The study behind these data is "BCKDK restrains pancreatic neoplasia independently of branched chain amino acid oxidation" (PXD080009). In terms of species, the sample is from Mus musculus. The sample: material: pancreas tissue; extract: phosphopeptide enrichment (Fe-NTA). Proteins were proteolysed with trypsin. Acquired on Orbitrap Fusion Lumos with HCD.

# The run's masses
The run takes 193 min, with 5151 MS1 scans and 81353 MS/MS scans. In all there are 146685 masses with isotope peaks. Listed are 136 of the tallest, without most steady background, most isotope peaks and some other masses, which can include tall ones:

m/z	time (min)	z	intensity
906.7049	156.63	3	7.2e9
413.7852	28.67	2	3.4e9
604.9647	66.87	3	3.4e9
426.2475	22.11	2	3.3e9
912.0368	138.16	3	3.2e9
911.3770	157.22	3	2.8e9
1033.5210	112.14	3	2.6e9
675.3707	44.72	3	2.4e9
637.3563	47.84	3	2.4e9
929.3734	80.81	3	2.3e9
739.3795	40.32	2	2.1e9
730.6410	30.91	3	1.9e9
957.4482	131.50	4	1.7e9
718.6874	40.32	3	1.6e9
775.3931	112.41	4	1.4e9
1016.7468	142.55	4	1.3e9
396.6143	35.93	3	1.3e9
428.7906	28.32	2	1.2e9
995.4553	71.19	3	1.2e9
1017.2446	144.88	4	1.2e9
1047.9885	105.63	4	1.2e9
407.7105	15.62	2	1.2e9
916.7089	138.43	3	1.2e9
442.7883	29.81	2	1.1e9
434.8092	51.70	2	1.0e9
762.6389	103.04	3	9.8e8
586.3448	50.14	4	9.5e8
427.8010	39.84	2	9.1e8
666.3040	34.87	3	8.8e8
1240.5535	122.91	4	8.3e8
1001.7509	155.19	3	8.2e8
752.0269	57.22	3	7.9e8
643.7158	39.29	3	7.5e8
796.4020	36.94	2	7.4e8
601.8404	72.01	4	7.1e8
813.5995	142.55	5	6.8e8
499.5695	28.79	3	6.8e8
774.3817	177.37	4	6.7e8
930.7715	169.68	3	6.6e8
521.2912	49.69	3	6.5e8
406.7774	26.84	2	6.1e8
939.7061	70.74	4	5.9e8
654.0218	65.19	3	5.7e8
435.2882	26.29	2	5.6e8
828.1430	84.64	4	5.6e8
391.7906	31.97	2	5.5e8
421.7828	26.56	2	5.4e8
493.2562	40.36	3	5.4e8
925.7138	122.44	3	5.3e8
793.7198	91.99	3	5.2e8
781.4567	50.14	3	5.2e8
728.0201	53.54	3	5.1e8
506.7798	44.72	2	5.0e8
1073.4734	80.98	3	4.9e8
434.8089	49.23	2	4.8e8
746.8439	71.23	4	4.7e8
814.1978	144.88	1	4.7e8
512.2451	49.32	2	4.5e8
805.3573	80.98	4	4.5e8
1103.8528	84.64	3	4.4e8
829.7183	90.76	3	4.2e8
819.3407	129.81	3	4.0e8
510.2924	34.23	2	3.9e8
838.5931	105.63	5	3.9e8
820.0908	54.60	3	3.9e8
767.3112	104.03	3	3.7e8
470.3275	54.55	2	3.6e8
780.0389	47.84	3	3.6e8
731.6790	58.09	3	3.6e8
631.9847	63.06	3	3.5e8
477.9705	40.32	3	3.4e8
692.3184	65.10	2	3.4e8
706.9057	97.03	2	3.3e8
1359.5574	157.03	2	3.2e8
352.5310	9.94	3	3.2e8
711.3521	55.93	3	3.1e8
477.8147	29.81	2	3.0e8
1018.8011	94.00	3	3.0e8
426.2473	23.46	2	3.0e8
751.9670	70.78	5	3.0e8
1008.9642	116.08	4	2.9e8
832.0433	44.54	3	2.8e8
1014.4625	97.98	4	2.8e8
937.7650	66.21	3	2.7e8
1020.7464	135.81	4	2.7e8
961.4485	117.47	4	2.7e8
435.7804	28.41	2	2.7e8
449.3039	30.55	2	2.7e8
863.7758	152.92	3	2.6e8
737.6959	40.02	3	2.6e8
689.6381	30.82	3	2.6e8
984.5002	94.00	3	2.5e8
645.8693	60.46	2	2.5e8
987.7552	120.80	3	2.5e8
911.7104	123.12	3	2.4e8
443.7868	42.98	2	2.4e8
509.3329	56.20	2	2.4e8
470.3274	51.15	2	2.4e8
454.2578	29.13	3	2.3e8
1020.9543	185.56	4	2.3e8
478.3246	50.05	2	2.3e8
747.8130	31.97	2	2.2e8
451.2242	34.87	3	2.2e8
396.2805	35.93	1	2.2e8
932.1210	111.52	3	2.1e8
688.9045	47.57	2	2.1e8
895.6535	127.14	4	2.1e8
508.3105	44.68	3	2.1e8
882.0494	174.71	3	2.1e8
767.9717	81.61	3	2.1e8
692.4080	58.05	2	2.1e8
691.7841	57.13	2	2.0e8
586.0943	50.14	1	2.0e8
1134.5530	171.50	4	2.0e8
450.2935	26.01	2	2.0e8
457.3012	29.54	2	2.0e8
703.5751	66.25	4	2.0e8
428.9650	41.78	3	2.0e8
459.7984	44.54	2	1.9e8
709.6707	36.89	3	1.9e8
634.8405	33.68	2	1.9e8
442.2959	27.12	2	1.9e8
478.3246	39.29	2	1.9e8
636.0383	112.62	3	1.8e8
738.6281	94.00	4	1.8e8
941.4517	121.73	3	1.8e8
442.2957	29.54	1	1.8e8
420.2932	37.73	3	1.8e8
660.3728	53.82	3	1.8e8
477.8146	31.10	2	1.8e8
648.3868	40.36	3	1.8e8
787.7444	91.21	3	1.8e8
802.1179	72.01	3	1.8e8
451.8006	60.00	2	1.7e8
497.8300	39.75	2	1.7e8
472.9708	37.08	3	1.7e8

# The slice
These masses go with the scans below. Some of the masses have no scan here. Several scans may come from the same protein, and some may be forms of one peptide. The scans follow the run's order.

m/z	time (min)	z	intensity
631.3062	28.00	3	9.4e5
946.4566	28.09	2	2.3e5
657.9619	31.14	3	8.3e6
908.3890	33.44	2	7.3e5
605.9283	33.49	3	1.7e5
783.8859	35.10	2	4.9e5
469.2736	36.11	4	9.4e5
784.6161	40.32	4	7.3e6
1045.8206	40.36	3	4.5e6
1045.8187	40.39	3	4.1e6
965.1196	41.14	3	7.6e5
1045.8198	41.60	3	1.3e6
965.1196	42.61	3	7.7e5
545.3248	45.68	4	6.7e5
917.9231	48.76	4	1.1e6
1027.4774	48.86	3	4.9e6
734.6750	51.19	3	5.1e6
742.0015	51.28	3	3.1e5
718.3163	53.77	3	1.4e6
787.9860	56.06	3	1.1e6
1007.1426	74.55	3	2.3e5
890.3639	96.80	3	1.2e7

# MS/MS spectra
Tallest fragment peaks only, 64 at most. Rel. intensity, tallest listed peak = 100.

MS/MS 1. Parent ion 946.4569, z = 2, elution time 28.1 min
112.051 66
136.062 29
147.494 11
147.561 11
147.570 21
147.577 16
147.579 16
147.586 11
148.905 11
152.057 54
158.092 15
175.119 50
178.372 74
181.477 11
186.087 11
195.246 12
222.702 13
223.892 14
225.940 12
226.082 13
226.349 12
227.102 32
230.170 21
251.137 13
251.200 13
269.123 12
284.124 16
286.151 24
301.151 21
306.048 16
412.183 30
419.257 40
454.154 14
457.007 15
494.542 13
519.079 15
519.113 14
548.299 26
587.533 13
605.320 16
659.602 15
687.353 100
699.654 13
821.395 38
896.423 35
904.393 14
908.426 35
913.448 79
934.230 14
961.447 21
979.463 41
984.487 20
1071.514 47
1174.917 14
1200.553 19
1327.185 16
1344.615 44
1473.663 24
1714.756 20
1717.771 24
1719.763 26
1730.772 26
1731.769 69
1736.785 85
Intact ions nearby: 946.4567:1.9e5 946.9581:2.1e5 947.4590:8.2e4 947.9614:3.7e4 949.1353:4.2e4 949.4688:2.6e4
Match: [TMTpro]-NEGSESAPEGQAQQR (99%)
Peak labels: 158.092 is y1-NH3; 175.119 is y1; 186.087 is int. GQ; 227.102 is int. PE; 284.124 is int. PEG; 286.151 is y2-NH3; 412.183 is int. PEGQ; 419.257 is b1; 548.299 is b2; 605.320 is b3; 687.353 is y6; 821.395 is b5; 896.423 is y8-NH3; 908.426 is b6; 913.448 is y8; 961.447 is b7-H2O; 979.463 is b7; 984.487 is y9; 1071.514 is y10; 1200.553 is y11; 1344.615 is y13; 1473.663 is y14

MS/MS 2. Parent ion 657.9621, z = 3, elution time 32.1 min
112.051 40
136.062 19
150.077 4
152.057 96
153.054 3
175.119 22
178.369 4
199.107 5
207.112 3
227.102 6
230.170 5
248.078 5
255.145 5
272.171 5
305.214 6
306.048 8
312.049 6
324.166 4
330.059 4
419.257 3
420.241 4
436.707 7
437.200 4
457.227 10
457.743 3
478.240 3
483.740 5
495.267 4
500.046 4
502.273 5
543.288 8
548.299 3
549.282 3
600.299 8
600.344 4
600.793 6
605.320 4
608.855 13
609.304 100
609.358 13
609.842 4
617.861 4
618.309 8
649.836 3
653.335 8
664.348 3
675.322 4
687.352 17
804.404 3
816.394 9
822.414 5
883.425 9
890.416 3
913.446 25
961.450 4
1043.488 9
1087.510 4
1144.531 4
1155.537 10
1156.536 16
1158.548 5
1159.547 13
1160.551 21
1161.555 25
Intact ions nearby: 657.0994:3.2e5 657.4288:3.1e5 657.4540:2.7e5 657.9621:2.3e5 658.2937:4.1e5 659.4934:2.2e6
Against scan 1, this peptide measures about 79.97 Da heavier. The peaks in common include that scan's b1, b2, b3, y1, y6 and y8.
Match: [TMTpro]-NEGSES[Phospho]APEGQAQQR (70%); alternatively [TMTpro]-NEGS[Phospho]ESAPEGQAQQR (25%)
The doubt is over which residue is modified.
Peak labels, taking the likeliest candidate: 175.119 is y1; 305.214 is cleaved tag; 419.257 is b1; 457.227 is y8^2+; 483.740 is y9-H2O^2+; 502.273 is y4; 548.299 is b2; 605.320 is b3; 675.322 is b4-NH3; 687.352 is y6; 816.394 is y7; 890.416 is b6-H3PO4; 913.446 is y8; 961.450 is b7-H3PO4

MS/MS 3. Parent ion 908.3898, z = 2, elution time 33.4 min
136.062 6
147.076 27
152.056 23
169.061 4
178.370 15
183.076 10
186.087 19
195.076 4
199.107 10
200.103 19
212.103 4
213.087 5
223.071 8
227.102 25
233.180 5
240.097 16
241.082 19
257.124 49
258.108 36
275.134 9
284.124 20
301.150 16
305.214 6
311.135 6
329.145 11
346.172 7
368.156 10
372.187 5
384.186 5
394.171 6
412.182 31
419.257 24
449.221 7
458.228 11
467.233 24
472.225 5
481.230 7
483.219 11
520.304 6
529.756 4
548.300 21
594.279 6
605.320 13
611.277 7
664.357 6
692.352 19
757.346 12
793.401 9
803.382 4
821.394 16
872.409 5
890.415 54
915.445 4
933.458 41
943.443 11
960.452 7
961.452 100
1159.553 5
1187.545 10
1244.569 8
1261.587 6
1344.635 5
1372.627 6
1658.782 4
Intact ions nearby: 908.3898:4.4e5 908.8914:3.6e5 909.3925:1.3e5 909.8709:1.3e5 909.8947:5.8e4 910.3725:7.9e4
Compared with scan 1, the neutral mass is about 76.13 Da lighter. Shared peaks include that scan's b1, b2, b3 and b5.
Match: [TMTpro]-NEGSES[Phospho]APEGQAQQ (99%)
Peak labels: 147.076 is y1; 186.087 is int. GQ; 199.107 is int. PE-CO; 200.103 is int. QA; 227.102 is int. PE; 257.124 is y2-H2O; 258.108 is y2-NH3; 275.134 is y2; 284.124 is int. PEG; 305.214 is cleaved tag; 329.145 is y3-NH3; 346.172 is y3; 412.182 is int. PEGQ; 419.257 is b1; 483.219 is int. PEGQA; 520.304 is a2; 548.300 is b2; 605.320 is b3; 611.277 is int. PEGQAQ; 664.357 is a4; 692.352 is b4; 757.346 is y7; 793.401 is a5; 803.382 is b5-H2O; 821.394 is b5; 890.415 is b6-H3PO4; 961.452 is b7-H3PO4; 1187.545 is b9-H3PO4; 1244.569 is b10-H3PO4; 1372.627 is b11-H3PO4

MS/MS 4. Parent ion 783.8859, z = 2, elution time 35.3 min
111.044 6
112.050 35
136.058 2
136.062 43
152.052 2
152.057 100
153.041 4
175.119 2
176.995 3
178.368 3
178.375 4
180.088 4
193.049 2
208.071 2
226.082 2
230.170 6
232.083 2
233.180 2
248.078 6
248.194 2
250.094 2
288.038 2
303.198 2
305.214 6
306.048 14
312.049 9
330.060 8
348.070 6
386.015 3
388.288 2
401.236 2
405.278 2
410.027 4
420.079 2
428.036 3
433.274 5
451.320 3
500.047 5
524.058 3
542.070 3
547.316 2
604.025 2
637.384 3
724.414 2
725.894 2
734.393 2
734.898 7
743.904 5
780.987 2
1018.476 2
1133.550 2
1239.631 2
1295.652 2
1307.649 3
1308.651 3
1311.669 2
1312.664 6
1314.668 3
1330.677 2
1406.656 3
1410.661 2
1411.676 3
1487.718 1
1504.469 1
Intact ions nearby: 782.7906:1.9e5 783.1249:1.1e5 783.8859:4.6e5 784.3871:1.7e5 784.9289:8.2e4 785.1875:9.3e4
Match: [TMTpro]-QNS[Phospho]ESGEK[TMTpro] (70%)
Peak labels: 305.214 is cleaved tag; 405.278 is a1; 433.274 is b1; 451.320 is y1; 547.316 is b2; 637.384 is y3; 724.414 is y4; 734.898 is p-H3PO4^2+; 1018.476 is b7-H3PO4

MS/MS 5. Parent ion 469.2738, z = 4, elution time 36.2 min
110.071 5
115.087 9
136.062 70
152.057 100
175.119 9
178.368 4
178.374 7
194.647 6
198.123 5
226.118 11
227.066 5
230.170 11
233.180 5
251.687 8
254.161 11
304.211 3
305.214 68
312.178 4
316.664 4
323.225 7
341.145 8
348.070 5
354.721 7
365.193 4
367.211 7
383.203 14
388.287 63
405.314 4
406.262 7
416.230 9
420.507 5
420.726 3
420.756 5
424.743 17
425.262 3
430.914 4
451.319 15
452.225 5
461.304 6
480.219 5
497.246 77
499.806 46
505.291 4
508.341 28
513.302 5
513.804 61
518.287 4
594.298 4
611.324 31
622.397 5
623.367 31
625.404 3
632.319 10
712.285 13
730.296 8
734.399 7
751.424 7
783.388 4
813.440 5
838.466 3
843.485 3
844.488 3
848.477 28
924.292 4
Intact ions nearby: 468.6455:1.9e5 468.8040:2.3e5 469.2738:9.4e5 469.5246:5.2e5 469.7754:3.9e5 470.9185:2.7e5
Match: RPENPK[TMTpro]PQDGK[TMTpro] (99%)
Peak labels: 254.161 is b2; 305.214 is cleaved tag; 341.145 is int. PEN; 365.193 is b3-H2O; 367.211 is y4-H2O^2+; 383.203 is b3; 416.230 is y5-NH3^2+; 424.743 is y5^2+; 451.319 is y1; 480.219 is b4-NH3; 497.246 is b4; 505.291 is b6-NH3^2+; 508.341 is y2; 513.804 is b6^2+; 594.298 is b5; 623.367 is y3; 734.399 is y4-NH3; 751.424 is y4; 848.477 is y5

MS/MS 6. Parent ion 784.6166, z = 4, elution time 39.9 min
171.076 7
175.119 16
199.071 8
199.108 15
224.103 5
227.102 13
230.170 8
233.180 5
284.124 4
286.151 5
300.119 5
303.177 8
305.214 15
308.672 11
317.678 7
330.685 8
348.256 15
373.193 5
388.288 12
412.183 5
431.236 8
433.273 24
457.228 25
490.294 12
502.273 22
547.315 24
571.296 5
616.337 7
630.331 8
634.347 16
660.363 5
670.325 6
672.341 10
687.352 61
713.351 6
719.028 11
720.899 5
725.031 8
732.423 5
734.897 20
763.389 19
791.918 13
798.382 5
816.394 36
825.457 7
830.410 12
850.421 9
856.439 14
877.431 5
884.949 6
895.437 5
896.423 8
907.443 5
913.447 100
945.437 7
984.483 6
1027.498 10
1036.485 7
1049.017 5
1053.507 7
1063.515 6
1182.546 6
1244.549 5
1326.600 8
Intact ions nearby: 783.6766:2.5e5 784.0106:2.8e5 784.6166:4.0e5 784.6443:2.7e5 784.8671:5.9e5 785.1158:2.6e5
Relative to scan 1, this peptide measures about 1243.54 Da heavier. Recurring here: scan 1's y1, y6, y8 and y9.
Match: [TMTpro]-QNSESGEK[TMTpro]NEGSES[Phospho]APEGQAQQR (95%)
Peak labels: 175.119 is y1; 199.108 is int. PE-CO; 227.102 is int. PE; 284.124 is int. PEG; 286.151 is y2-NH3; 303.177 is y2; 305.214 is cleaved tag; 412.183 is int. PEGQ; 431.236 is y3; 433.273 is b1; 457.228 is y8^2+; 502.273 is y4; 547.315 is b2; 616.337 is b3-H2O; 630.331 is y5; 634.347 is b3; 670.325 is y6-NH3; 687.352 is y6; 734.897 is b8^2+; 763.389 is b4; 791.918 is b9^2+; 798.382 is y7-H2O; 816.394 is y7; 850.421 is b5; 856.439 is b10^2+; 884.949 is b11^2+; 895.437 is y8-H2O; 896.423 is y8-NH3; 907.443 is b6; 913.447 is y8; 984.483 is y9; 1027.498 is b14-H3PO4^2+; 1036.485 is b7; 1053.507 is y10-H3PO4; 1182.546 is y11-H3PO4; 1244.549 is b18-H2O^2+; 1326.600 is y13-H3PO4

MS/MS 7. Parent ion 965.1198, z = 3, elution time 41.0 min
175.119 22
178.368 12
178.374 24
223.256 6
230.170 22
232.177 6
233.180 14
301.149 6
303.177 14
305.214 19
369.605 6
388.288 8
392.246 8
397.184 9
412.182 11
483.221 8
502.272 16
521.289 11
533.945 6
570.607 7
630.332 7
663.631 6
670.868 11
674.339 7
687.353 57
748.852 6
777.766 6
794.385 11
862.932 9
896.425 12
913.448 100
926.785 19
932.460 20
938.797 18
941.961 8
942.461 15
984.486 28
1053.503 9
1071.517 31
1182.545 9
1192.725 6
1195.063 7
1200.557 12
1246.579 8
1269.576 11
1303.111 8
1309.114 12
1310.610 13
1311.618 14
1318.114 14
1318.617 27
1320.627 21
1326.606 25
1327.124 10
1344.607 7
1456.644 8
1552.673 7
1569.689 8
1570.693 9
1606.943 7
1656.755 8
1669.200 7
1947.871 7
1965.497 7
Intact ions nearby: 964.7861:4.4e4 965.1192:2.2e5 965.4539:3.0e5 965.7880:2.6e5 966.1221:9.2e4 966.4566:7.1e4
Compared with scan 6, this peptide measures about 242.10 Da lighter. Shared peaks include scan 6's y1, y2, y4, y5, y6, y8 and y9. Moved by the same mass, divided by the ion's charge: scan 6's b3 to 392.246 (b1 here), b4 to 521.289 (b2 here), b7 to 794.385 (b5 here), b9^2+ to 670.868 (b7^2+ here).
Match: [TMTpro]-SESGEK[TMTpro]NEGS[Phospho]ESAPEGQAQQR (99%)
Peak labels: 175.119 is y1; 303.177 is y2; 305.214 is cleaved tag; 392.246 is b1; 412.182 is int. PEGQ; 483.221 is int. PEGQA; 502.272 is y4; 521.289 is b2; 630.332 is y5; 670.868 is b7^2+; 687.353 is y6; 794.385 is b5; 862.932 is b11-H3PO4^2+; 896.425 is y8-NH3; 913.448 is y8; 932.460 is p-H3PO4^3+; 941.961 is b13-H3PO4^2+; 942.461 is b13-H3PO4^2+ M+1; 984.486 is y9; 1053.503 is y10-H2O; 1071.517 is y10; 1182.545 is y11-H2O; 1200.557 is y11; 1269.576 is y12-H3PO4; 1326.606 is y13-H3PO4; 1569.689 is y15-H3PO4; 1570.693 is y15-H3PO4 M+1

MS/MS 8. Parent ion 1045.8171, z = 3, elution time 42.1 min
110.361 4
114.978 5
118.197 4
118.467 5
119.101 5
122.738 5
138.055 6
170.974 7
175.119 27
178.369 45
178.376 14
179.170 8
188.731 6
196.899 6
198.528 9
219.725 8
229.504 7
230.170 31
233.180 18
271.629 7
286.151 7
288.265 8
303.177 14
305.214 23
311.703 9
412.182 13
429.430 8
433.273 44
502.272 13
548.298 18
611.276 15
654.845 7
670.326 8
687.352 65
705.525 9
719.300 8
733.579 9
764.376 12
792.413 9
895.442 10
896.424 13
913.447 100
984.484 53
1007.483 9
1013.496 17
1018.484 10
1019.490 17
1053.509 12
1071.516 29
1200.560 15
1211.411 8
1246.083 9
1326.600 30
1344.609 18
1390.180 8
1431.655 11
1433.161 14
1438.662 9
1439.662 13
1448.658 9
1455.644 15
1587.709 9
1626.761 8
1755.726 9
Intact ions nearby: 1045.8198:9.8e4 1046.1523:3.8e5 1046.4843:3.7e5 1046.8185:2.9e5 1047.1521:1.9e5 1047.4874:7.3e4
The same neutral mass as scan 6, at another charge, but 2 min later. A modification may sit on another residue here, which would move the fragments between the two sites. Recurring here: scan 6's b1, y1, y2, y4, y6, y8 and y9.
Match: [TMTpro]-QNS[Phospho]ESGEK[TMTpro]NEGSESAPEGQAQQR (50%); alternatively [TMTpro]-QNSES[Phospho]GEK[TMTpro]NEGSESAPEGQAQQR (45%)
The doubt is over which residue is modified.
Peak labels, taking the likeliest candidate: 175.119 is y1; 286.151 is y2-NH3; 303.177 is y2; 305.214 is cleaved tag; 412.182 is int. PEGQ; 433.273 is b1; 502.272 is y4; 611.276 is int. PEGQAQ; 670.326 is y6-NH3; 687.352 is y6; 895.442 is y8-H2O; 896.424 is b10^2+; 913.447 is y8; 984.484 is y9; 1018.484 is b7-H3PO4; 1053.509 is y10-H2O; 1071.516 is y10; 1200.560 is y11; 1246.083 is y21-H3PO4^2+; 1326.600 is y13-H2O; 1344.609 is y13; 1455.644 is y14-H2O; 1587.709 is y15

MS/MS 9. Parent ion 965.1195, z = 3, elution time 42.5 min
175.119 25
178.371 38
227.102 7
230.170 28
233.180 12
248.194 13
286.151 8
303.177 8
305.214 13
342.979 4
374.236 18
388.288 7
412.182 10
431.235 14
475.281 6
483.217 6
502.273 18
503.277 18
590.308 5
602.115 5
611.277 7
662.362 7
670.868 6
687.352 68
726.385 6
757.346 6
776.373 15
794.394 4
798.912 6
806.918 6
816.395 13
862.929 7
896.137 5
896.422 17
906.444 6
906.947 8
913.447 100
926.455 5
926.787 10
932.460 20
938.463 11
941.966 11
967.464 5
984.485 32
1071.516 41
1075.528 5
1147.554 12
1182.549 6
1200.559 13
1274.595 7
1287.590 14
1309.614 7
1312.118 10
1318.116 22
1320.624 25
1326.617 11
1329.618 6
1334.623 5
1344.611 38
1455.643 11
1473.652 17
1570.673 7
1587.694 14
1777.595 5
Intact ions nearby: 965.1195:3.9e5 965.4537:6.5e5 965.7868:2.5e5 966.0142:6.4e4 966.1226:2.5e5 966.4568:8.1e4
The same precursor as scan 7. A modification may sit on another residue here, which would move the fragments between the two sites. Recurring here: that scan's y1, y2, y4, y6, y8, y9, y10 and y11.
Match: [TMTpro]-S[Phospho]ESGEK[TMTpro]NEGSESAPEGQAQQR (95%)
Peak labels: 175.119 is y1; 227.102 is int. PE; 286.151 is y2-NH3; 303.177 is y2; 305.214 is cleaved tag; 412.182 is int. PEGQ; 431.235 is y3; 483.217 is int. PEGQA; 502.273 is y4; 503.277 is b2-H3PO4; 590.308 is b3-H3PO4; 611.277 is int. PEGQAQ; 687.352 is y6; 726.385 is b8-H3PO4^2+; 776.373 is b5-H3PO4; 816.395 is y7; 862.929 is b11-H3PO4^2+; 896.422 is y8-NH3; 906.444 is b12-H3PO4^2+; 906.947 is b12-H3PO4^2+ M+1; 913.447 is y8; 932.460 is p-H3PO4^3+; 941.966 is b13-H3PO4^2+; 967.464 is y9-NH3; 984.485 is y9; 1071.516 is y10; 1147.554 is b17-H3PO4^2+; 1182.549 is y11-H2O; 1200.559 is y11; 1287.590 is y12; 1344.611 is y13; 1455.643 is y14-H2O; 1473.652 is y14; 1570.673 is y15-NH3; 1587.694 is y15

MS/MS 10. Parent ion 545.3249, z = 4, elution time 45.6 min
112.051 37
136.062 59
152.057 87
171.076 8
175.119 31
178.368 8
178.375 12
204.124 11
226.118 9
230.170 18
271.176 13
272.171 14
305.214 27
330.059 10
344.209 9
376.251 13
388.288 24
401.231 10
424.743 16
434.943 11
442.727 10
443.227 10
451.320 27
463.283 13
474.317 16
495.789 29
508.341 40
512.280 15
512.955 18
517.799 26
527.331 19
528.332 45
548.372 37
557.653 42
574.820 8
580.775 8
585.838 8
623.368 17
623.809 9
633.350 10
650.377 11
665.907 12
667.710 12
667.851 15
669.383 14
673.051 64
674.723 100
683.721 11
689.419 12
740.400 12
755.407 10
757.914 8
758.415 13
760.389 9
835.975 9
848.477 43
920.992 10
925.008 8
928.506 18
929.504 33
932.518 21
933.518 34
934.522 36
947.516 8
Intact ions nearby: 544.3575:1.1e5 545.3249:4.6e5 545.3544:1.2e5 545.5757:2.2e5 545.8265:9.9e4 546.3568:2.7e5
Against scan 5, this peptide measures about 304.20 Da heavier. Recurring here: scan 5's y1, y2, y3, y5 and y5^2+. Shifted by that mass, divided by the ion's charge: that scan's b6^2+ to 665.907.
Match: [TMTpro]-RPENPK[TMTpro]PQDGK[TMTpro] (99%)
Peak labels: 271.176 is b2-NH3^2+; 305.214 is cleaved tag; 344.209 is b3^2+; 401.231 is b4^2+; 424.743 is y5^2+; 451.320 is y1; 508.341 is y2; 557.653 is b9^3+; 623.368 is y3; 665.907 is b6^2+; 689.419 is y7^2+; 835.975 is b9^2+; 848.477 is y5

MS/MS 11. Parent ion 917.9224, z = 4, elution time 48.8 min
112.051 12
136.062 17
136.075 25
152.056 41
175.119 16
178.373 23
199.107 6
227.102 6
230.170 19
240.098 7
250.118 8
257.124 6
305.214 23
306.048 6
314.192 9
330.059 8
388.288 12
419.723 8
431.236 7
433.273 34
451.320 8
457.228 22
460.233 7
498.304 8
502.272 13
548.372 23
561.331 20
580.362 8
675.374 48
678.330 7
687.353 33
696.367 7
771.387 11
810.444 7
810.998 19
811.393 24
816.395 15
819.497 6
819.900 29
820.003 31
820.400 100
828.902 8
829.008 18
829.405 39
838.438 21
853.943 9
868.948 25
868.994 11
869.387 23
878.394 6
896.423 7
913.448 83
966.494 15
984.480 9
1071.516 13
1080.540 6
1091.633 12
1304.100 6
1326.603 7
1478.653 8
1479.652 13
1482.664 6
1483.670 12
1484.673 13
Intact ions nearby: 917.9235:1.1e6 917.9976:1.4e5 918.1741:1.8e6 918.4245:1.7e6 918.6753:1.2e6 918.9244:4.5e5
Against scan 6, this peptide measures about 533.22 Da heavier. The peaks in common include scan 6's y1, y3, y4, y6, y7, y8, y8^2+ and y9. Shifted by that mass: scan 6's b2 to 1080.540 (b6 here).
Match: [TMTpro]-QQNYQNSESGEK[TMTpro]NEGS[Phospho]ESAPEGQAQQR (65%); alternatively [TMTpro]-QQNYQNS[Phospho]ESGEK[TMTpro]NEGSESAPEGQAQQR (15%); alternatively [TMTpro]-QQNYQNSES[Phospho]GEK[TMTpro]NEGSESAPEGQAQQR (10%)
The doubt is over which residue is modified.
Peak labels, taking the likeliest candidate: 136.075 is Y immonium; 175.119 is y1; 257.124 is int. GQA; 305.214 is cleaved tag; 431.236 is y3; 433.273 is b1; 457.228 is y8^2+; 502.272 is y4; 561.331 is b2; 675.374 is b3; 687.353 is y6; 810.444 is a4; 816.395 is y7; 838.438 is b4; 896.423 is y8-NH3; 913.448 is y8; 966.494 is b5; 984.480 is y9; 1071.516 is y10; 1080.540 is b6; 1326.603 is y13-H3PO4; 1482.664 is b21-H2O^2+

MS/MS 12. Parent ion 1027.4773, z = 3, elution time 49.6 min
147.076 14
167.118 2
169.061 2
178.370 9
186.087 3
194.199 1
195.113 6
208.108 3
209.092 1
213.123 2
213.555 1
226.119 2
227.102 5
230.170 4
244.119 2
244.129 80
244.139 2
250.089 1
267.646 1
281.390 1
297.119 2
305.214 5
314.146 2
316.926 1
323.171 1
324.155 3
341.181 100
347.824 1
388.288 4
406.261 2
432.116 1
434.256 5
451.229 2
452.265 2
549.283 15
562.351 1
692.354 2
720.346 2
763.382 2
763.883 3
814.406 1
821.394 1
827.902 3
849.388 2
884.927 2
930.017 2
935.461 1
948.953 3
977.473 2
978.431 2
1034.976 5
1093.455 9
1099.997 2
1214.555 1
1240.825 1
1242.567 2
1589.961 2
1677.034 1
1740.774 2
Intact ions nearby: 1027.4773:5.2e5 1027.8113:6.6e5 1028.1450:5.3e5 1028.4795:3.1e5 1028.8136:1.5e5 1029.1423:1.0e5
Match: [TMTpro]-EDGNEEDK[TMTpro]ENQGDETQGQQPPQ (99%)
Peak labels: 147.076 is y1; 167.118 is int. PP-CO; 186.087 is int. QG; 195.113 is int. PP; 226.119 is y2-H2O; 227.102 is y2-NH3; 244.129 is y2; 305.214 is cleaved tag; 314.146 is int. QGQ; 323.171 is y3-H2O; 324.155 is y3-NH3; 341.181 is y3; 406.261 is a1; 434.256 is b1; 451.229 is y4-H2O; 549.283 is b2; 562.351 is int. K[TMTpro]E; 692.354 is a4; 720.346 is b4; 763.382 is b8^2+; 763.883 is b8^2+ M+1; 821.394 is a5; 827.902 is b9^2+; 849.388 is b5; 884.927 is b10^2+; 948.953 is b11^2+; 977.473 is b12^2+; 978.431 is b6; 1034.976 is b13^2+; 1093.455 is b7; 1242.567 is b17^2+

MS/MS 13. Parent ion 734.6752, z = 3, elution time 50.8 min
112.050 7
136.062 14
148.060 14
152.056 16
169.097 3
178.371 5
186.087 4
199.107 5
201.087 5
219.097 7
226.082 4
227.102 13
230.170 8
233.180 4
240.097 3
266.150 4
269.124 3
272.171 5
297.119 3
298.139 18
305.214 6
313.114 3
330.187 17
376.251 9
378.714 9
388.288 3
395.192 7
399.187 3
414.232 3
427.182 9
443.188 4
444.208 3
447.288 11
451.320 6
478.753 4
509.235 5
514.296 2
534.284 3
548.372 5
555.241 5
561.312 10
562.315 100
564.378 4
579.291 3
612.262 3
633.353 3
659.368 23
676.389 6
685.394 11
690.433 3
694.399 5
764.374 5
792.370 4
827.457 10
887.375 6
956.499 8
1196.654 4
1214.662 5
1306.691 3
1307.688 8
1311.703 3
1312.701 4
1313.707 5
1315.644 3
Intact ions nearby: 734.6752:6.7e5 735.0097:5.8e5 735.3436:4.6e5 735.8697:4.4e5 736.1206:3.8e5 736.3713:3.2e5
Match: [TMTpro]-AADPPAENSSAPEAEQGGAE (90%)
Peak labels: 148.060 is y1; 169.097 is int. PA; 186.087 is int. QG; 199.107 is int. PE-CO; 201.087 is y2-H2O; 219.097 is y2; 227.102 is int. PE; 266.150 is int. PPA; 298.139 is int. PAE; 305.214 is cleaved tag; 376.251 is b1; 395.192 is int. PPAE; 427.182 is int. PEAE; 443.188 is y5-H2O; 447.288 is b2; 509.235 is int. PPAEN; 555.241 is int. PEAEQ; 562.315 is b3; 612.262 is int. PEAEQG; 659.368 is b4; 827.457 is b6; 887.375 is y9; 956.499 is b7; 1315.644 is b11

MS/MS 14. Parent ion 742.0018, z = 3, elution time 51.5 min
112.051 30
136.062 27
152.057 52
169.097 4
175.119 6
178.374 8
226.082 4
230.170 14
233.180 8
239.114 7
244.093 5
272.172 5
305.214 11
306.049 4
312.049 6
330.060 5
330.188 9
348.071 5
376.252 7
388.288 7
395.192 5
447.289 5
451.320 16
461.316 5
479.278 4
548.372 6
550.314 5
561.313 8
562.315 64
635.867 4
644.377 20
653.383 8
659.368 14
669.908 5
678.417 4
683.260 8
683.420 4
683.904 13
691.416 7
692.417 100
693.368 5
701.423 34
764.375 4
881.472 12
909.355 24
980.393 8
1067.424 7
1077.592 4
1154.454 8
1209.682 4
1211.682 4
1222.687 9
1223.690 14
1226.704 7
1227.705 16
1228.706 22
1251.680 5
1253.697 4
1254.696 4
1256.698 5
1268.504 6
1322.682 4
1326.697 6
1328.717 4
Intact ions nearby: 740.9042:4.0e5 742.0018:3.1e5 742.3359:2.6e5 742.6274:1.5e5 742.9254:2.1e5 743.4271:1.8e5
Compared with scan 13, this peptide measures about 21.98 Da heavier. Shared peaks include that scan's b1, b2, b3 and b4. Shifted by that mass: that scan's y9 to 909.355.
Match: [TMTpro]-AADPPAENSSAPEAEQGGAE + a sodium ion in place of a proton (+21.982 Da) (site open) (90%)
Peak labels: 305.214 is cleaved tag; 376.252 is b1; 395.192 is int. PPAE; 447.289 is b2; 562.315 is b3; 659.368 is b4; 683.260 is y7; 909.355 is y9; 980.393 is y10; 1067.424 is y11; 1154.454 is y12; 1268.504 is y13

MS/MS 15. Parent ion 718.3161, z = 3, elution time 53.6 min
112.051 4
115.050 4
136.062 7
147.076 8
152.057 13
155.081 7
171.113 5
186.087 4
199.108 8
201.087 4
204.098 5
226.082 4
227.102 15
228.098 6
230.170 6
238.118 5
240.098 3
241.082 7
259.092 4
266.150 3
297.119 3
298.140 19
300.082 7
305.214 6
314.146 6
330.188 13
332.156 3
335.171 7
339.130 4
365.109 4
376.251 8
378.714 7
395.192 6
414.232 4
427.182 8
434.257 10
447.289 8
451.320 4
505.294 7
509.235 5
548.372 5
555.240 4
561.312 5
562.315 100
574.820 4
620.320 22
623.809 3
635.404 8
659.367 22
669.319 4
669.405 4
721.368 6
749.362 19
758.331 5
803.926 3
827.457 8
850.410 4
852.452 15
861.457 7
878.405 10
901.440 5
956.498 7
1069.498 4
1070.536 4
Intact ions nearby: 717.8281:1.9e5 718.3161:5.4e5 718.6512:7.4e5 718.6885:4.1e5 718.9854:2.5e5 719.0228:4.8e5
Relative to scan 13, the neutral mass is about 49.08 Da lighter. Shared peaks include scan 13's b1, b2, b3, b4, b6 and b7.
Match: [TMTpro]-AADPPAENSS[Phospho]APEAEQGGA (50%); alternatively [TMTpro]-AADPPAENS[Phospho]SAPEAEQGGA (45%)
The doubt is over which residue is modified.
Peak labels, taking the likeliest candidate: 147.076 is y2; 186.087 is y3-H2O; 204.098 is y3; 266.150 is int. PPA; 298.140 is int. PAE; 305.214 is cleaved tag; 314.146 is y4-H2O; 332.156 is y4; 376.251 is b1; 395.192 is int. PPAE; 427.182 is int. PEAE; 447.289 is b2; 509.235 is int. PPAEN; 555.240 is int. PEAEQ; 562.315 is b3; 659.367 is b4; 758.331 is y8; 827.457 is b6; 956.498 is b7; 1070.536 is b8

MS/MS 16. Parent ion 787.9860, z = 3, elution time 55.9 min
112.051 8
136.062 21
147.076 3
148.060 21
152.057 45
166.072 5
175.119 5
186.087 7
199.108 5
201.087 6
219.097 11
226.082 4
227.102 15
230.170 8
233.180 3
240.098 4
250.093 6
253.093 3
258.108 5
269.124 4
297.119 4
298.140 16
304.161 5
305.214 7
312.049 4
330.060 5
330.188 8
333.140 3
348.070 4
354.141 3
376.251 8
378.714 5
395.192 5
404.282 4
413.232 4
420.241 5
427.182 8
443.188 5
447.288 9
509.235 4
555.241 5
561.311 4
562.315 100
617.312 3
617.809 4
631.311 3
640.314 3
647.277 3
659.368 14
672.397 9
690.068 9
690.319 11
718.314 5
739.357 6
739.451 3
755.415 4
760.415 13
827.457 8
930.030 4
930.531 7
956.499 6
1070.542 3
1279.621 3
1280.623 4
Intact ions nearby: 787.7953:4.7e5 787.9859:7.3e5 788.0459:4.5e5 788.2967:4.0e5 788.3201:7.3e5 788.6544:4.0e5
Compared with scan 13, this peptide measures about 159.93 Da heavier. The peaks in common include that scan's b1, b2, b3, b4, b6, b7, y1 and y2.
Match: [TMTpro]-AADPPAENS[Phospho]S[Phospho]APEAEQGGAE (99%)
Peak labels: 148.060 is y1; 186.087 is int. GGA; 201.087 is y2-H2O; 219.097 is y2; 258.108 is y3-H2O; 298.140 is int. PAE; 305.214 is cleaved tag; 333.140 is y4; 376.251 is b1; 395.192 is int. PPAE; 427.182 is int. PEAE; 443.188 is y5-H2O; 447.288 is b2; 509.235 is int. PPAEN; 555.241 is int. PEAEQ; 562.315 is b3; 659.368 is b4; 827.457 is b6; 956.499 is b7; 1070.542 is b8

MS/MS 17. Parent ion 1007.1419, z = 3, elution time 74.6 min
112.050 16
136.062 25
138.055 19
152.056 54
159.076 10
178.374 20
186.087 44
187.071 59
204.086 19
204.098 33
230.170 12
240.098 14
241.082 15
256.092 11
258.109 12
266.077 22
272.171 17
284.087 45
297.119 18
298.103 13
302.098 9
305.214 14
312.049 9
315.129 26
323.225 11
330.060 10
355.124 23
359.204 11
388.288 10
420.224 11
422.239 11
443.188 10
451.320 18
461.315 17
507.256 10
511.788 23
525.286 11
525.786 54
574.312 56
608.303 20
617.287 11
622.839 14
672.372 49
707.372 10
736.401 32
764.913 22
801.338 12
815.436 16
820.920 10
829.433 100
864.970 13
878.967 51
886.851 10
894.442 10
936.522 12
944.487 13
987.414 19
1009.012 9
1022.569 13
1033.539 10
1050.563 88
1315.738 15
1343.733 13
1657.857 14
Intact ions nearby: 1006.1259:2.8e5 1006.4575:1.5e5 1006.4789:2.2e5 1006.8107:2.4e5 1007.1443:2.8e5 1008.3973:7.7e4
Match: [TMTpro]-RPQYSNPPVQGEVMEGADNQGAGEQG (99%)
Peak labels: 186.087 is y2-H2O; 187.071 is y2-NH3; 204.098 is y2; 240.098 is int. EQ-H2O; 258.109 is int. EQ; 305.214 is cleaved tag; 315.129 is y3-H2O; 422.239 is int. PPVQ; 443.188 is y5-H2O; 461.315 is b1; 525.786 is b6^2+; 574.312 is b7^2+; 608.303 is int. PPVQGE; 622.839 is b8^2+; 672.372 is b9^2+; 736.401 is b10^2+; 764.913 is b11^2+; 820.920 is b12-NH3^2+; 829.433 is b12^2+; 878.967 is b13^2+; 936.522 is b5; 944.487 is b14^2+; 1009.012 is b15^2+; 1022.569 is a6; 1033.539 is b6-NH3; 1050.563 is b6; 1315.738 is a9; 1343.733 is b9; 1657.857 is b12

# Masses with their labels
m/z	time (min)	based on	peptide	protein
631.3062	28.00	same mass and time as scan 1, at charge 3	[TMTpro]-NEGSESAPEGQAQQR	Ybx1
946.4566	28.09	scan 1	[TMTpro]-NEGSESAPEGQAQQR	Ybx1
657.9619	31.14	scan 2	[TMTpro]-NEGSES[Phospho]APEGQAQQR (site uncertain)	Ybx1
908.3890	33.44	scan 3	[TMTpro]-NEGSES[Phospho]APEGQAQQ	Ybx1
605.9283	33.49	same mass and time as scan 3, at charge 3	[TMTpro]-NEGSES[Phospho]APEGQAQQ	Ybx1
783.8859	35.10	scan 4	[TMTpro]-QNS[Phospho]ESGEK[TMTpro] (uncertain)	Ybx1, if the peptide is right
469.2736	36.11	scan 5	RPENPK[TMTpro]PQDGK[TMTpro]	Ybx1
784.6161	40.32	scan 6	[TMTpro]-QNSESGEK[TMTpro]NEGSES[Phospho]APEGQAQQR	Ybx1
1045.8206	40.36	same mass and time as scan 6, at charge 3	[TMTpro]-QNSESGEK[TMTpro]NEGSES[Phospho]APEGQAQQR	Ybx1
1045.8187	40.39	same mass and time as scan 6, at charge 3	[TMTpro]-QNSESGEK[TMTpro]NEGSES[Phospho]APEGQAQQR	Ybx1
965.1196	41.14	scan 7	[TMTpro]-SESGEK[TMTpro]NEGS[Phospho]ESAPEGQAQQR	Ybx1
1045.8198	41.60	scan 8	[TMTpro]-QNS[Phospho]ESGEK[TMTpro]NEGSESAPEGQAQQR (site uncertain)	Ybx1
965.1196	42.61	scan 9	[TMTpro]-S[Phospho]ESGEK[TMTpro]NEGSESAPEGQAQQR	Ybx1
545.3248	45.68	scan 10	[TMTpro]-RPENPK[TMTpro]PQDGK[TMTpro]	Ybx1
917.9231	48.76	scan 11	[TMTpro]-QQNYQNSESGEK[TMTpro]NEGS[Phospho]ESAPEGQAQQR (site uncertain)	Ybx1
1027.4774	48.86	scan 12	[TMTpro]-EDGNEEDK[TMTpro]ENQGDETQGQQPPQ	Ybx1
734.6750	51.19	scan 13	[TMTpro]-AADPPAENSSAPEAEQGGAE	Ybx1
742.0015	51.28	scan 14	[TMTpro]-AADPPAENSSAPEAEQGGAE with a sodium ion in place of a proton (+21.982 Da); the site is not settled	Ybx1
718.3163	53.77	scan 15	[TMTpro]-AADPPAENSS[Phospho]APEAEQGGA (site uncertain)	Ybx1
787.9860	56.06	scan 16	[TMTpro]-AADPPAENS[Phospho]S[Phospho]APEAEQGGAE	Ybx1
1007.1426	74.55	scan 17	[TMTpro]-RPQYSNPPVQGEVMEGADNQGAGEQG	Ybx1
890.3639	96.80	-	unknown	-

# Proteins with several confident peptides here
- Scans 1, 2, 3, 5, 6, 7, 8, 9, 10, 11, 12, 13, 14, 15, 16 and 17: 10 peptides of Y-box-binding protein 1 (Ybx1, P62960). These scans cover residues 157-183, 203-228, 255-276, 289-299 and 303-322 of its 322 residues. Scan 4 may belong here too.